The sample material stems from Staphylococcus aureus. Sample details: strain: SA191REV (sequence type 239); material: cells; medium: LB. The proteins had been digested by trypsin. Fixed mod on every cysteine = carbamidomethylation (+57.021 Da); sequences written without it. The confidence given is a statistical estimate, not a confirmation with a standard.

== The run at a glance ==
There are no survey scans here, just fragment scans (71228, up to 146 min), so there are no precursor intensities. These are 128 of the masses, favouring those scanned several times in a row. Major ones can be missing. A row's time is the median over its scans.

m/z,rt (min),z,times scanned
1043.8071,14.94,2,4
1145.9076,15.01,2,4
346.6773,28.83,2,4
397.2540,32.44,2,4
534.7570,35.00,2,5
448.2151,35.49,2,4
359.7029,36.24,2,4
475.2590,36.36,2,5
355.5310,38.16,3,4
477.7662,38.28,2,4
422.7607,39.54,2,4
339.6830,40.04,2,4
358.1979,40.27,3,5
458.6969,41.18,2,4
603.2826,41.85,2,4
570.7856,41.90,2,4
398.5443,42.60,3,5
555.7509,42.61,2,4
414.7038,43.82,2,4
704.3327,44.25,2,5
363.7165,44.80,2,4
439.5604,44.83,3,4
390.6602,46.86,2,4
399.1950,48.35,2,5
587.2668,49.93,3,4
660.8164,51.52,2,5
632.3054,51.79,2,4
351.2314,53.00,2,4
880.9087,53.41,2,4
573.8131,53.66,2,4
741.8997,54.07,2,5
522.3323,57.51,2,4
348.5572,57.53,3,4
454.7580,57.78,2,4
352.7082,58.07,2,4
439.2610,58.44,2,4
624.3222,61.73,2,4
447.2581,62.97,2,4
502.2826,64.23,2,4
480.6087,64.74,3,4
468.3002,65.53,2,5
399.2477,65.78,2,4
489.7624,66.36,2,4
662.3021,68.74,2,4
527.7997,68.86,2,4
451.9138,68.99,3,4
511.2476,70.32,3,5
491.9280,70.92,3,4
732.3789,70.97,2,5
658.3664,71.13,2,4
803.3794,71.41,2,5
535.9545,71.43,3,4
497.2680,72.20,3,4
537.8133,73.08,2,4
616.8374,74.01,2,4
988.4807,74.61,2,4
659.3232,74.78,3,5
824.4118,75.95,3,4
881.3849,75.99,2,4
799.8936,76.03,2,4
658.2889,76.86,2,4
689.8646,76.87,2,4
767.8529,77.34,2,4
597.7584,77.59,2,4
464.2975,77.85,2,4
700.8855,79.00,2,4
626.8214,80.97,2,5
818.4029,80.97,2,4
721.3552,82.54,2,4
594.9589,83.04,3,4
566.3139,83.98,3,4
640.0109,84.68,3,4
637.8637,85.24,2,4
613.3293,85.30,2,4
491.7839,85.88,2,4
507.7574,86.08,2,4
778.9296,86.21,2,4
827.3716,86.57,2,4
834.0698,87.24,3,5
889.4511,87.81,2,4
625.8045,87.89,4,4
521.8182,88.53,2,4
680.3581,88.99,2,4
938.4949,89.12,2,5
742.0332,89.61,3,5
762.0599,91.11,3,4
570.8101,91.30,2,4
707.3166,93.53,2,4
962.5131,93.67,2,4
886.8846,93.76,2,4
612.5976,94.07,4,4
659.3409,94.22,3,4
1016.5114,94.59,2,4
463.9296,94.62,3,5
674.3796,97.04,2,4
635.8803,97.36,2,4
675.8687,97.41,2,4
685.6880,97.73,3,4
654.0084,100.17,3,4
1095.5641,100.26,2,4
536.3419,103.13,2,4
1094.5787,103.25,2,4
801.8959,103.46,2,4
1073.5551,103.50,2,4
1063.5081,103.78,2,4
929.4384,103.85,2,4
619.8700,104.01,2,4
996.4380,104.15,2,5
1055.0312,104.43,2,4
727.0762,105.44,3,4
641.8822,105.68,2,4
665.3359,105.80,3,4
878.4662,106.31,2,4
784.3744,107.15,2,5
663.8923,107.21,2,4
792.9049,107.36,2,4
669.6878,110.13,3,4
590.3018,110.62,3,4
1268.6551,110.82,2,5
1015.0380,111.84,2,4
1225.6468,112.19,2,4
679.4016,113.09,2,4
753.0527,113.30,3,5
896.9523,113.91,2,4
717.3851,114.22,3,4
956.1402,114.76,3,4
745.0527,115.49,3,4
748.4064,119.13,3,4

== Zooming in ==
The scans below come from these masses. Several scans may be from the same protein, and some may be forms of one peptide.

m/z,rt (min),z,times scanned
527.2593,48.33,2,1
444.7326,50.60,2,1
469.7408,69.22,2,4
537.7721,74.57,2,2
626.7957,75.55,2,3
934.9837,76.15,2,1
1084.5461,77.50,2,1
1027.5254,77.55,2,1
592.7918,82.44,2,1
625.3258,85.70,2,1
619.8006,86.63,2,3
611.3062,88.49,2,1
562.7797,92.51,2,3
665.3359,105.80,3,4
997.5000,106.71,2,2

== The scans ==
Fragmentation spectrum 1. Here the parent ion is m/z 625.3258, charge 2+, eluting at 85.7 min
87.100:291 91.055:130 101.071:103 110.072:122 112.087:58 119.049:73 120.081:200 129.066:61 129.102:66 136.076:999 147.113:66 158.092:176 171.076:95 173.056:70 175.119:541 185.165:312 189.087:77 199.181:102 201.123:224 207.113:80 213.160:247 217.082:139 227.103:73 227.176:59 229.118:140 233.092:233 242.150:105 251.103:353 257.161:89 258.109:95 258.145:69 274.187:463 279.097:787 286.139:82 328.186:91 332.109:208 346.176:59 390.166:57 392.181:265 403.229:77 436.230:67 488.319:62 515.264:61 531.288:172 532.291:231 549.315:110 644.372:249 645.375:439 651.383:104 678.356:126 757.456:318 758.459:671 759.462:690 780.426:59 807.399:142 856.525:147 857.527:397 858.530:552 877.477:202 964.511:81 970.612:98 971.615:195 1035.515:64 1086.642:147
Fragment assignments:
m/z 112.087: imm. R-NH3
m/z 136.076: imm. Y
m/z 158.092: y1-NH3+
m/z 173.056: b2+
m/z 175.119: y1+
m/z 258.145: a3+
m/z 286.139: b3+
m/z 488.319: y4+
m/z 651.383: y5+
m/z 780.426: y6+
m/z 877.477: y7+
m/z 964.511: y8+
Best hit: DGLSPEYLLSR
Chance of being right: 99%
Protein: NAD-dependent protein deacetylase (cobB, P66815)
Another precursor seems to contribute: TDDLEELFNR [z=2] - b2+ 217.082, b3+ 332.109, y3+ 436.230, y4+ 549.315, y5+ 678.356, y6+ 807.399, y8+ 1035.515

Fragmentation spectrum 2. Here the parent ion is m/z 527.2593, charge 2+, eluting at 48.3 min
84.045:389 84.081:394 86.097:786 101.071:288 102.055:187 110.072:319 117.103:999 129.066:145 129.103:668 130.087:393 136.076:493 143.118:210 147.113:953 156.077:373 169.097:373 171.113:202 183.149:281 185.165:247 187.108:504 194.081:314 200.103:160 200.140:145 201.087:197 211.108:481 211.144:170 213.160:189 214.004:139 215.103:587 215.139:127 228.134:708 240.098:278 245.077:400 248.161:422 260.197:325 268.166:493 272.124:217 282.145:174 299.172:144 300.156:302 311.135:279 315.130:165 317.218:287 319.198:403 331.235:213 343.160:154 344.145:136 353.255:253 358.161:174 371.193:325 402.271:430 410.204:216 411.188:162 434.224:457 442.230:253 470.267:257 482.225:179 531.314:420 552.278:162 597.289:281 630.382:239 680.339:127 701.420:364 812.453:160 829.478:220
Fragment assignments:
m/z 84.045: imm. E-H2O
m/z 84.081: imm. K-NH3
m/z 86.097: imm. L/I
m/z 102.055: imm. E
m/z 129.103: y1-H2O+
m/z 130.087: y1-NH3+
m/z 136.076: imm. Y
m/z 147.113: y1+
m/z 187.108: a2+
m/z 215.103: b2+
m/z 248.161: y2+
m/z 319.198: y3+
m/z 344.145: b3+
m/z 358.161: DEL internal
m/z 434.224: y4+
m/z 597.289: y5+
Best hit: VDELYN(deam)ATK
Chance of being right: 99%
Protein: Superoxide dismutase [Mn/Fe] 1 (sodA, P0A0J1)

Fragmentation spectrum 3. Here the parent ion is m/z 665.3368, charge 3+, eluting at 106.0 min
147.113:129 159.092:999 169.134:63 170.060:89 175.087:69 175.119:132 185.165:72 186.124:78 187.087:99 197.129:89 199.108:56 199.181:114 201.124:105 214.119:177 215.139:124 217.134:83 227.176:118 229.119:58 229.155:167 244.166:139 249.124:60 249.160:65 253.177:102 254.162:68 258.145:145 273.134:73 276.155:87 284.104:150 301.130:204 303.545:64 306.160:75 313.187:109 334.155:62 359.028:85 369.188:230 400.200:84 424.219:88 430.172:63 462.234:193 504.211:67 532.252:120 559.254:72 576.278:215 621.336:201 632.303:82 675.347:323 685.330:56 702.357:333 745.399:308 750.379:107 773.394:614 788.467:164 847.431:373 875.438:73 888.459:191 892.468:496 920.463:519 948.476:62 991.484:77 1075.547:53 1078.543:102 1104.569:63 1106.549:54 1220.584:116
Fragment assignments:
m/z 147.113: y1+
m/z 159.092: imm. W
m/z 186.124: NV-CO internal
m/z 214.119: NV internal
m/z 254.162: b2+
m/z 258.145: y2-H2O+
m/z 273.134: WN-CO internal
m/z 276.155: y2+
m/z 301.130: WN internal
m/z 306.160: FW-CO internal
m/z 313.187: NVV internal
m/z 334.155: FW internal
m/z 369.188: b3+
m/z 400.200: WNV internal
m/z 430.172: NWE internal
m/z 462.234: y3+
m/z 532.252: b4+
m/z 559.254: y4-NH3+
m/z 576.278: y4+
m/z 675.347: y5+
m/z 685.330: b6-NH3+
m/z 702.357: b6+
m/z 745.399: a7+
m/z 773.394: b7+
m/z 888.459: y7+
m/z 892.468: a8+
m/z 920.463: b8+
m/z 1078.543: a9+
m/z 1106.549: b9+
m/z 1220.584: b10+
Best hit: RPDYIGAFWNVVNWEK
Chance of being right: 99%
Protein: Superoxide dismutase [Mn/Fe] 1 (sodA, P0A0J1)
Another precursor seems to contribute: ELPFGSDGVFTPEAFVER [z=3] - y1+ 175.119, y5+ 621.336, y6+ 750.379, y7+ 847.431, y8+ 948.476

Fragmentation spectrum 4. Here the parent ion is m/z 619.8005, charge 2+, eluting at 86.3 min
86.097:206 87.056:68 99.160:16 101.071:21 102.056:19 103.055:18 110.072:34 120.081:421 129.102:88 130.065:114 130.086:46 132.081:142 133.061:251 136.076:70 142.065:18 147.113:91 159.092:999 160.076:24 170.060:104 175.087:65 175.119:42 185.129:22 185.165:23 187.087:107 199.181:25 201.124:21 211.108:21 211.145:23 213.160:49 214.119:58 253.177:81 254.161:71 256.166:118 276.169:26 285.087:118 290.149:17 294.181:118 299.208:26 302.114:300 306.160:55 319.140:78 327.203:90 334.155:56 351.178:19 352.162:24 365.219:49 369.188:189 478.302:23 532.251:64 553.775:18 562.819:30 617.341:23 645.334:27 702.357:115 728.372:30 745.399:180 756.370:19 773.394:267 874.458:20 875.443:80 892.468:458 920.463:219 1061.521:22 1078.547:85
Relative to scan 3, the neutral mass is about 755.40 Da lighter. The peaks in common include that scan's b2+, b3+, b4+, b6+, b7+ and b8+. Shifted by that mass: that scan's y7+ to 133.061 (y1+ here).
Fragment assignments:
m/z 86.097: imm. L/I
m/z 87.056: imm. N
m/z 120.081: imm. F
m/z 133.061: y1+
m/z 136.076: imm. Y
m/z 159.092: imm. W
m/z 254.161: b2+
m/z 302.114: y2-NH3+
m/z 306.160: FW-CO internal
m/z 319.140: y2+
m/z 334.155: FW internal
m/z 351.178: b3-H2O+
m/z 352.162: b3-NH3+
m/z 369.188: b3+
m/z 532.251: b4+
m/z 553.775: b9++
m/z 617.341: a5+
m/z 645.334: b5+
m/z 702.357: b6+
m/z 745.399: a7+
m/z 756.370: b7-NH3+
m/z 773.394: b7+
m/z 892.468: a8+
m/z 920.463: b8+
Best hit: RPDYIGAFWN
Chance of being right: 99%
Protein: Superoxide dismutase [Mn/Fe] 1 (sodA, P0A0J1)

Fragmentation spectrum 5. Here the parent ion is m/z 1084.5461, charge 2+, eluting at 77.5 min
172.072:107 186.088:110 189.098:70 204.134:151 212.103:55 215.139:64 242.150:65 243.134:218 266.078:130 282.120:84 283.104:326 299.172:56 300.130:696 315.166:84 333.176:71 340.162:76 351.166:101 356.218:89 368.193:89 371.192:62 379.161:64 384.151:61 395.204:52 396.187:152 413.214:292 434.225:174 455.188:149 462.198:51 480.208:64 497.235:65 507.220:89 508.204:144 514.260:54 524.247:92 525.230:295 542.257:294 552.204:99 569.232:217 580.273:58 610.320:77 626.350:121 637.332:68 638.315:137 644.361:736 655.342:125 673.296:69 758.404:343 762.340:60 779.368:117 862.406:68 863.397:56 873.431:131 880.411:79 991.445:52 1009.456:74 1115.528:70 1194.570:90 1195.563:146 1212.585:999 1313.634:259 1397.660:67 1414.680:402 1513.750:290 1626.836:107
Fragment assignments:
m/z 172.072: b2+
m/z 186.088: GQ internal
m/z 204.134: y2+
m/z 212.103: PN internal
m/z 215.139: LT internal
m/z 242.150: QL internal
m/z 243.134: LE internal
m/z 282.120: b3-H2O+
m/z 283.104: b3-NH3+
m/z 299.172: GQL internal
m/z 300.130: b3+
m/z 315.166: y3-H2O+
m/z 333.176: y3+
m/z 340.162: PNQ internal
m/z 356.218: LEI internal
m/z 371.192: QLE internal
m/z 395.204: b4-H2O+
m/z 396.187: b4-NH3+
m/z 413.214: b4+
m/z 434.225: y4+
m/z 455.188: PNQD internal
m/z 514.260: a5+
m/z 524.247: b5-H2O+
m/z 525.230: b5-NH3+
m/z 542.257: b5+
m/z 569.232: PNQDN internal
m/z 626.350: y6-H2O+
m/z 637.332: b6-H2O+
m/z 638.315: b6-NH3+
m/z 644.361: y6+
m/z 655.342: b6+
m/z 758.404: y7+
m/z 873.431: y8+
m/z 1115.528: y10+
m/z 1194.570: y11-H2O+
m/z 1195.563: y11-NH3+
m/z 1212.585: y11+
m/z 1313.634: y12+
m/z 1397.660: y13-NH3+
m/z 1414.680: y13+
m/z 1513.750: y14+
m/z 1626.836: y15+
Best hit: NGQLEIVTTPNQDNPLTEGK
Chance of being right: 75%
Could also be: NGQLEIVTTPNQDNPITEGK (25%)
Protein: Superoxide dismutase [Mn/Fe] 1 (sodA, P0A0J1)

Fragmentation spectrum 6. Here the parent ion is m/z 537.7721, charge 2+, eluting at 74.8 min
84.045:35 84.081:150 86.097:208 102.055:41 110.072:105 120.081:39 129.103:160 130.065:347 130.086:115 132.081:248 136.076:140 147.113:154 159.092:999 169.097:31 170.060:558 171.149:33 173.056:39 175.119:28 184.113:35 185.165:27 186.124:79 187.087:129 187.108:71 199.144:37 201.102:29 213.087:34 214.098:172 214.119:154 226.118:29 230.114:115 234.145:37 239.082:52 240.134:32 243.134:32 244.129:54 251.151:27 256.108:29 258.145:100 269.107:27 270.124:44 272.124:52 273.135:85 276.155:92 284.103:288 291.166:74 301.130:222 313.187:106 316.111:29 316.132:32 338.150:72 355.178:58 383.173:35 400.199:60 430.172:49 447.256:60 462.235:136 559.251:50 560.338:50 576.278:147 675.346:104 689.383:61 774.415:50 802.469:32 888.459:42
Relative to scan 3, this peptide measures about 919.46 Da lighter. Shared peaks include scan 3's y1+, y2+, y3+, y4+, y5+ and y7+. Shifted by that mass: that scan's b10+ to 301.130 (b2+ here).
Fragment assignments:
m/z 84.045: imm. E-H2O
m/z 84.081: imm. K-NH3
m/z 102.055: imm. E
m/z 129.103: y1-H2O+
m/z 130.086: y1-NH3+
m/z 147.113: y1+
m/z 159.092: imm. W
m/z 258.145: y2-H2O+
m/z 273.135: a2+
m/z 276.155: y2+
m/z 284.103: b2-NH3+
m/z 301.130: b2+
m/z 313.187: NVV internal
m/z 383.173: b3-NH3+
m/z 400.199: b3+
m/z 430.172: NWE internal
m/z 462.235: y3+
m/z 559.251: y4-NH3+
m/z 576.278: y4+
m/z 675.346: y5+
m/z 774.415: y6+
m/z 888.459: y7+
Best hit: WNVVNWEK
Chance of being right: 99%
Protein: Superoxide dismutase [Mn/Fe] 1 (sodA, P0A0J1)

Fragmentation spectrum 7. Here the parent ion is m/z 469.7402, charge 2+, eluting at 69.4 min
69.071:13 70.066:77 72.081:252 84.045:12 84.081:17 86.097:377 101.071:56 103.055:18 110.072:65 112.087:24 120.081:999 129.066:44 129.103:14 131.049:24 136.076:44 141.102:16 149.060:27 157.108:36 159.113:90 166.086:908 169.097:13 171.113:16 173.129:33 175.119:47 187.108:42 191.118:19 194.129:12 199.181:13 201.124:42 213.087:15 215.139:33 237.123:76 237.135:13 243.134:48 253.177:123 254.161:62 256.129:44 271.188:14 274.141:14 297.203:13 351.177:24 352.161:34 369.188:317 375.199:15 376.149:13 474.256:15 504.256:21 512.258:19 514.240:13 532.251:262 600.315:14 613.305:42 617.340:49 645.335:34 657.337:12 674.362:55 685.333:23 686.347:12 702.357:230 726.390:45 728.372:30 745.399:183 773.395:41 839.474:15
Compared with scan 4, the neutral mass is about 300.12 Da lighter. Recurring here: scan 4's b2+, b3+, b4+, b5+, b6+ and b7+.
Fragment assignments:
m/z 70.066: imm. P
m/z 86.097: imm. L/I
m/z 101.071: GA-CO internal
m/z 112.087: imm. R-NH3
m/z 120.081: imm. F
m/z 129.066: GA internal
m/z 136.076: imm. Y
m/z 166.086: y1+
m/z 171.113: IG internal
m/z 213.087: PD internal
m/z 237.123: y2+
m/z 237.135: b2-NH3+
m/z 254.161: b2+
m/z 351.177: b3-H2O+
m/z 352.161: b3-NH3+
m/z 369.188: b3+
m/z 376.149: PDY internal
m/z 504.256: a4+
m/z 514.240: b4-H2O+
m/z 532.251: b4+
m/z 617.340: a5+
m/z 645.335: b5+
m/z 674.362: a6+
m/z 702.357: b6+
m/z 745.399: a7+
m/z 773.395: b7+
Best hit: RPDYIGAF
Chance of being right: 99%
Protein: Superoxide dismutase [Mn/Fe] 1 (sodA, P0A0J1)

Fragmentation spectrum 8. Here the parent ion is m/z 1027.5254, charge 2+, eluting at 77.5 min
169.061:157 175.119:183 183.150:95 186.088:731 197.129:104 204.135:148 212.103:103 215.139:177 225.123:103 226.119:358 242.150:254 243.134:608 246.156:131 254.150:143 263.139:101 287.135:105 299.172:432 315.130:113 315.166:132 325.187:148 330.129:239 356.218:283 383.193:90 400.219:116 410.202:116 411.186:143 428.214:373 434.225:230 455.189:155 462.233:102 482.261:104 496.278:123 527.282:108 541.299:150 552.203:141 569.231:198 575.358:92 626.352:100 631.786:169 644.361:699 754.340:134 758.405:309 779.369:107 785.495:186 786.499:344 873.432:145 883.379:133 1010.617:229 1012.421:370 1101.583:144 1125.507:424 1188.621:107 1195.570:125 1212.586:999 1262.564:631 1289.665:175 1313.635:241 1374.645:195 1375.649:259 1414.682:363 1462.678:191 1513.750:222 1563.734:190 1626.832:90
Fragment assignments:
m/z 169.061: b2-NH3+
m/z 186.088: b2+
m/z 197.129: LT-H2O internal
m/z 204.135: y2+
m/z 212.103: PN internal
m/z 215.139: LT internal
m/z 225.123: LE-H2O internal
m/z 242.150: QL internal
m/z 243.134: LE internal
m/z 299.172: b3+
m/z 315.166: y3-H2O+
m/z 325.187: NPL internal
m/z 356.218: LEI internal
m/z 400.219: a4+
m/z 410.202: b4-H2O+
m/z 411.186: b4-NH3+
m/z 428.214: b4+
m/z 434.225: y4+
m/z 455.189: PNQD internal
m/z 541.299: b5+
m/z 569.231: PNQDN internal
m/z 626.352: y6-H2O+
m/z 644.361: y6+
m/z 758.405: y7+
m/z 873.432: y8+
m/z 1195.570: y11-NH3+
m/z 1212.586: y11+
m/z 1313.635: y12+
m/z 1414.682: y13+
m/z 1513.750: y14+
m/z 1626.832: y15+
Best hit: GQLEIVTTPNQDNPLTEGK
Chance of being right: 75%
Could also be: GQLEIVTTPNQDNPITEGK (25%)
Protein: Superoxide dismutase [Mn/Fe] 1 (sodA, P0A0J1)

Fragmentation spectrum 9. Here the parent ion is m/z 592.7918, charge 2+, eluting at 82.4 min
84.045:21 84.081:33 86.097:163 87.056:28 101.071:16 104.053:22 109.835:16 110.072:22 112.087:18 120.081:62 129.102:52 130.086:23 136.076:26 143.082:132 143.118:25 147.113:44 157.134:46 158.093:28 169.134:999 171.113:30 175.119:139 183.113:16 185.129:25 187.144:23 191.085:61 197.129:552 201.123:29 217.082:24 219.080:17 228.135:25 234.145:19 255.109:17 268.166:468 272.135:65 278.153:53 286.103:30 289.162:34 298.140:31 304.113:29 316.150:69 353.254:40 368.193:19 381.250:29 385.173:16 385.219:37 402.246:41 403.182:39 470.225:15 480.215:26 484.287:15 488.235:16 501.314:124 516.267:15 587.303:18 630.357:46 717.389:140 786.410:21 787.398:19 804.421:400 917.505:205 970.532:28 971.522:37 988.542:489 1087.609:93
Fragment assignments: none
Best hit: no peptide assigned

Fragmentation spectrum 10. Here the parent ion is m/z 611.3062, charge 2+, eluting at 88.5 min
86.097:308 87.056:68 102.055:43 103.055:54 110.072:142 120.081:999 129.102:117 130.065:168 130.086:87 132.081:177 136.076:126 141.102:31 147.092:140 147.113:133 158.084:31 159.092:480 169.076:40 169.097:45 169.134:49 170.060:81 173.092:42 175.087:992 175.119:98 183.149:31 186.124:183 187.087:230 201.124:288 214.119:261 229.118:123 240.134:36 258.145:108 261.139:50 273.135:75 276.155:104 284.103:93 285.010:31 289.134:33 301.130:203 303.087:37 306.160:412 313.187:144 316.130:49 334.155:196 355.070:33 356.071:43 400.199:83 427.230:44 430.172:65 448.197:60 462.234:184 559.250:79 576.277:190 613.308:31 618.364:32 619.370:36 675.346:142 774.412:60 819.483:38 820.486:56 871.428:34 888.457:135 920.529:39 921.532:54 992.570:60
Relative to scan 6, this peptide measures about 147.07 Da heavier. Shared peaks include that scan's y1+, y2+, y3+, y4+, y5+, y6+ and y7+. Shifted by that mass: that scan's b2+ to 448.197 (b3+ here).
Fragment assignments:
m/z 87.056: imm. N
m/z 102.055: imm. E
m/z 120.081: imm. F
m/z 129.102: y1-H2O+
m/z 130.086: y1-NH3+
m/z 147.113: y1+
m/z 159.092: imm. W
m/z 258.145: y2-H2O+
m/z 276.155: y2+
m/z 306.160: a2+
m/z 313.187: NVV internal
m/z 334.155: b2+
m/z 400.199: WNV internal
m/z 427.230: NVVN internal
m/z 430.172: NWE internal
m/z 448.197: b3+
m/z 462.234: y3+
m/z 559.250: y4-NH3+
m/z 576.277: y4+
m/z 675.346: y5+
m/z 774.412: y6+
m/z 871.428: y7-NH3+
m/z 888.457: y7+
Best hit: FWNVVNWEK
Chance of being right: 99%
Protein: Superoxide dismutase [Mn/Fe] 1 (sodA, P0A0J1)

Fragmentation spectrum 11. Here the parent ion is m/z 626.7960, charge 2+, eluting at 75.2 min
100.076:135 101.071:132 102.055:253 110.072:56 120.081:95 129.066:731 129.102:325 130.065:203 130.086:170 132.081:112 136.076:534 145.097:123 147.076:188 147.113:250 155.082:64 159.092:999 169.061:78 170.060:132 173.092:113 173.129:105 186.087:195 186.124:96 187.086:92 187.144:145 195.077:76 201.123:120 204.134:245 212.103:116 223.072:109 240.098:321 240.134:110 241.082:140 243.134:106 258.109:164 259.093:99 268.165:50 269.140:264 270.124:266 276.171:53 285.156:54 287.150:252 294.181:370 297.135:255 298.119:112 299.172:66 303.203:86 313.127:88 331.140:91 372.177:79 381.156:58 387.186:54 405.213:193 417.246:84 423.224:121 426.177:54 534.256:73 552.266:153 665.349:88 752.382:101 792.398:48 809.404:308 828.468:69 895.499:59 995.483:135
Fragment assignments:
m/z 101.071: imm. Q
m/z 102.055: a1+
m/z 120.081: imm. F
m/z 129.102: y1-H2O+
m/z 130.086: y1-NH3+
m/z 147.113: y1+
m/z 159.092: imm. W
m/z 240.098: b2-H2O+
m/z 241.082: b2-NH3+
m/z 258.109: b2+
m/z 276.171: y2-H2O+
m/z 294.181: y2+
m/z 331.140: WGS internal
m/z 372.177: LEE internal
m/z 387.186: GSLE internal
m/z 405.213: y3-H2O+
m/z 423.224: y3+
m/z 426.177: b3-H2O+
m/z 534.256: y4-H2O+
m/z 552.266: y4+
m/z 665.349: y5+
m/z 752.382: y6+
m/z 809.404: y7+
m/z 995.483: y8+
Best hit: EQWGSLEEFK
Chance of being right: 99%
Protein: Superoxide dismutase [Mn/Fe] 1 (sodA, P0A0J1)

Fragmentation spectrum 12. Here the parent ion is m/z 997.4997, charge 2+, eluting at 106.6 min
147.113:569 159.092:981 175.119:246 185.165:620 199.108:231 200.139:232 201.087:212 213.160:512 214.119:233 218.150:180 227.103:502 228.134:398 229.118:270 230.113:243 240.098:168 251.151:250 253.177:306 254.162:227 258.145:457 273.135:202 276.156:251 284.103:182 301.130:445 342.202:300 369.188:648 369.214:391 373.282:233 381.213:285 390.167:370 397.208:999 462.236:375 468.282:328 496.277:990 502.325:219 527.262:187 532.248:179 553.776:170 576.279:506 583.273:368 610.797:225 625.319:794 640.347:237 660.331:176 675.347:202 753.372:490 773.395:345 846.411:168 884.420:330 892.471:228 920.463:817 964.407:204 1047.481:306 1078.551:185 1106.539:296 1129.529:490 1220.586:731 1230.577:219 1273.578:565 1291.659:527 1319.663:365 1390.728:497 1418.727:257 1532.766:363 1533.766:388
Same neutral mass as scan 3, at another charge. The peaks in common include that scan's b8+, b9+, b10+, y1+, y2+, y3+, y4+ and y5+.
Fragment assignments:
m/z 147.113: y1+
m/z 159.092: imm. W
m/z 254.162: b2+
m/z 258.145: y2-H2O+
m/z 276.156: y2+
m/z 369.188: b3+
m/z 462.236: y3+
m/z 532.248: b4+
m/z 553.776: b9++
m/z 576.279: y4+
m/z 610.797: b10++
m/z 660.331: b11++
m/z 675.347: y5+
m/z 773.395: b7+
m/z 892.471: a8+
m/z 920.463: b8+
m/z 1078.551: a9+
m/z 1106.539: b9+
m/z 1220.586: b10+
m/z 1291.659: a11+
m/z 1319.663: b11+
m/z 1390.728: a12+
m/z 1418.727: b12+
m/z 1532.766: b13+
m/z 1533.766: b13+ isotope
Best hit: RPDYIGAFWNVVNWEK
Chance of being right: 99%
Protein: Superoxide dismutase [Mn/Fe] 1 (sodA, P0A0J1)

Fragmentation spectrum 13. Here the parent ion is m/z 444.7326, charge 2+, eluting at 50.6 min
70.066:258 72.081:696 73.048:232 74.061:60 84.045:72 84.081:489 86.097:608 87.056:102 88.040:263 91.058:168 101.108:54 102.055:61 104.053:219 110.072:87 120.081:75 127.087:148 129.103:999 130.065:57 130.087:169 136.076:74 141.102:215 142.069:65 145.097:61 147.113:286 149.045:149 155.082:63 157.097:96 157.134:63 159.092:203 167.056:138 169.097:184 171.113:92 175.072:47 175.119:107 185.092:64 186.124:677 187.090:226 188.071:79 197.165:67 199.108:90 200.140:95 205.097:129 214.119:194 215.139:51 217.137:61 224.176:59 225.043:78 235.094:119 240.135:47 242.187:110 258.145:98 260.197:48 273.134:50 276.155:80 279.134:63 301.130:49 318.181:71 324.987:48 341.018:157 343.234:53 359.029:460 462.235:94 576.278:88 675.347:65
Relative to scan 6, the neutral mass is about 186.08 Da lighter. Shared peaks include that scan's y1+, y2+, y3+, y4+ and y5+. Moved by the same mass: that scan's b3+ to 214.119 (b2+ here).
Fragment assignments:
m/z 72.081: imm. V
m/z 84.045: imm. E-H2O
m/z 84.081: imm. K-NH3
m/z 87.056: a1+
m/z 101.108: imm. K
m/z 102.055: imm. E
m/z 129.103: y1-H2O+
m/z 130.087: y1-NH3+
m/z 147.113: y1+
m/z 159.092: imm. W
m/z 186.124: a2+
m/z 214.119: b2+
m/z 258.145: y2-H2O+
m/z 276.155: y2+
m/z 462.235: y3+
m/z 576.278: y4+
m/z 675.347: y5+
Best hit: NVVNWEK
Chance of being right: 85%
Protein: Superoxide dismutase [Mn/Fe] 1 (sodA, P0A0J1)

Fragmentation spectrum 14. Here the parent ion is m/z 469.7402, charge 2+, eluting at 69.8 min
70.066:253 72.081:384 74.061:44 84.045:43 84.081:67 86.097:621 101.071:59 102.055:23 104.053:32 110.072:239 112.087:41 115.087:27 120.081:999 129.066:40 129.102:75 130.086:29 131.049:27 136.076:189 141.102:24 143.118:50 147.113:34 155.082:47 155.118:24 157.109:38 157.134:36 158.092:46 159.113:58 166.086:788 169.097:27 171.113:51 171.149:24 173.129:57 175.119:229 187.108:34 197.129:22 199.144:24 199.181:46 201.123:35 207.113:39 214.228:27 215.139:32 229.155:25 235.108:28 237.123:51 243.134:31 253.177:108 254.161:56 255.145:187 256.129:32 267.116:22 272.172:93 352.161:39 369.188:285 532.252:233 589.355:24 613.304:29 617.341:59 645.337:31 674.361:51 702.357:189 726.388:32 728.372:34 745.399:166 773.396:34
Same precursor as scan 7 and at about the same time. The peaks in common include that scan's b2+, b3+, b4+, b5+, b6+, b7+, y1+ and y2+.
Fragment assignments:
m/z 70.066: imm. P
m/z 86.097: imm. L/I
m/z 101.071: GA-CO internal
m/z 112.087: imm. R-NH3
m/z 120.081: imm. F
m/z 129.066: GA internal
m/z 136.076: imm. Y
m/z 143.118: IG-CO internal
m/z 166.086: y1+
m/z 171.113: IG internal
m/z 237.123: y2+
m/z 254.161: b2+
m/z 352.161: b3-NH3+
m/z 369.188: b3+
m/z 532.252: b4+
m/z 617.341: a5+
m/z 645.337: b5+
m/z 674.361: a6+
m/z 702.357: b6+
m/z 745.399: a7+
m/z 773.396: b7+
Best hit: RPDYIGAF
Chance of being right: 98%
Protein: Superoxide dismutase [Mn/Fe] 1 (sodA, P0A0J1)

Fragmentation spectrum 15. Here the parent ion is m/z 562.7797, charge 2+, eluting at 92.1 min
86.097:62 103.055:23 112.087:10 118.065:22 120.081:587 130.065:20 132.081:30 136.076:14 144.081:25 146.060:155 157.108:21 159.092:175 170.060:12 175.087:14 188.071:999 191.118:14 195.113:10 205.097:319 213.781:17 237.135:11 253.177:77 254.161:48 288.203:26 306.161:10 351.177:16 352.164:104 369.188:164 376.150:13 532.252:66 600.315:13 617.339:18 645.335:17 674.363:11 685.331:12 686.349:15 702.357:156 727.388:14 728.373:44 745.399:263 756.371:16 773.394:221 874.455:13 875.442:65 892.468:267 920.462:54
Relative to scan 4, the neutral mass is about 114.04 Da lighter. Shared peaks include that scan's b2+, b3+, b4+, b5+, b6+, b7+ and b8+. Moved by the same mass: that scan's y2+ to 205.097 (y1+ here).
Fragment assignments:
m/z 86.097: imm. L/I
m/z 112.087: imm. R-NH3
m/z 120.081: imm. F
m/z 136.076: imm. Y
m/z 159.092: imm. W
m/z 205.097: y1+
m/z 237.135: b2-NH3+
m/z 254.161: b2+
m/z 351.177: b3-H2O+
m/z 352.164: y2+
m/z 369.188: b3+
m/z 376.150: PDY internal
m/z 532.252: b4+
m/z 617.339: a5+
m/z 645.335: b5+
m/z 674.363: a6+
m/z 685.331: b6-NH3+
m/z 702.357: b6+
m/z 745.399: a7+
m/z 756.371: y6+
m/z 773.394: b7+
m/z 892.468: a8+
m/z 920.462: b8+
Best hit: RPDYIGAFW
Chance of being right: 99%
Protein: Superoxide dismutase [Mn/Fe] 1 (sodA, P0A0J1)

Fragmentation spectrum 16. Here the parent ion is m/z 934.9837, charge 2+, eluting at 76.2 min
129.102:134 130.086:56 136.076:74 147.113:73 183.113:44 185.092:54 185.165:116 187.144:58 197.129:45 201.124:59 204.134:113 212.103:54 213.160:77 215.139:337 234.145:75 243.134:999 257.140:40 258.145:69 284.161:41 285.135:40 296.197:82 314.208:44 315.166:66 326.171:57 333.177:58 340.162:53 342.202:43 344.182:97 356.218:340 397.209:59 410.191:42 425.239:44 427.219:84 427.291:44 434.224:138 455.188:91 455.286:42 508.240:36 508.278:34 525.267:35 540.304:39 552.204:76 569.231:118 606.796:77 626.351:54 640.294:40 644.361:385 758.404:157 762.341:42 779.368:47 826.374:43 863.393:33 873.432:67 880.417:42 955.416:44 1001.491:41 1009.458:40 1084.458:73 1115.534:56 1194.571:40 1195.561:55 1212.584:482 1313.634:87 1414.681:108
Fragment assignments:
m/z 129.102: y1-H2O+
m/z 130.086: y1-NH3+
m/z 147.113: y1+
m/z 183.113: VT-H2O internal
m/z 185.165: IV-CO internal
m/z 201.124: VT internal
m/z 204.134: y2+
m/z 212.103: PN internal
m/z 213.160: IV internal
m/z 215.139: a2+
m/z 243.134: b2+
m/z 296.197: IVT-H2O internal
m/z 314.208: IVT internal
m/z 315.166: y3-H2O+
m/z 326.171: LTE-H2O internal
m/z 333.177: y3+
m/z 340.162: PNQ internal
m/z 342.202: EIV internal
m/z 344.182: LTE internal
m/z 356.218: b3+
m/z 427.291: a4+
m/z 434.224: y4+
m/z 455.188: PNQD internal
m/z 455.286: b4+
m/z 569.231: PNQDN internal
m/z 606.796: y11++
m/z 626.351: y6-H2O+
m/z 644.361: y6+
m/z 758.404: y7+
m/z 873.432: y8+
m/z 1001.491: y9+
m/z 1115.534: y10+
m/z 1194.571: y11-H2O+
m/z 1195.561: y11-NH3+
m/z 1212.584: y11+
m/z 1313.634: y12+
m/z 1414.681: y13+
Best hit: LEIVTTPNQDNPLTEGK
Chance of being right: 98%
Protein: Superoxide dismutase [Mn/Fe] 1 (sodA, P0A0J1) (or a close relative)

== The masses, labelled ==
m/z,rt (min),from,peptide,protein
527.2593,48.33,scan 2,VDELYN(deam)ATK,sodA
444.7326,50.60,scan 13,NVVNWEK,sodA
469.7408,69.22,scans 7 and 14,RPDYIGAF,sodA
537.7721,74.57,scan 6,WNVVNWEK,sodA
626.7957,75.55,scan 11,EQWGSLEEFK,sodA
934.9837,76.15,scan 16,LEIVTTPNQDNPLTEGK,sodA (or a close relative)
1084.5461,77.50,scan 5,NGQLEIVTTPNQDNPLTEGK (I or L uncertain),sodA
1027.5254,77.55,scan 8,GQLEIVTTPNQDNPLTEGK (I or L uncertain),sodA
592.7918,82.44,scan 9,unknown,-
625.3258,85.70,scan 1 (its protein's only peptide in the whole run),DGLSPEYLLSR,cobB (rests on one peptide)
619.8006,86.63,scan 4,RPDYIGAFWN,sodA
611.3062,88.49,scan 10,FWNVVNWEK,sodA
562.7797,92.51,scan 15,RPDYIGAFW,sodA
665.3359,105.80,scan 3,RPDYIGAFWNVVNWEK,sodA
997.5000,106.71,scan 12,RPDYIGAFWNVVNWEK,sodA

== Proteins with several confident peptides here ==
- Scans 2, 3, 4, 5, 6, 7, 8, 10, 11, 12, 13, 14, 15 and 16: 12 peptides of Superoxide dismutase [Mn/Fe] 1 (sodA, P0A0J1). These scans cover residues 104-113, 135-154 and 175-199 of its 199 residues. 1 of the peptides could also come from a close relative.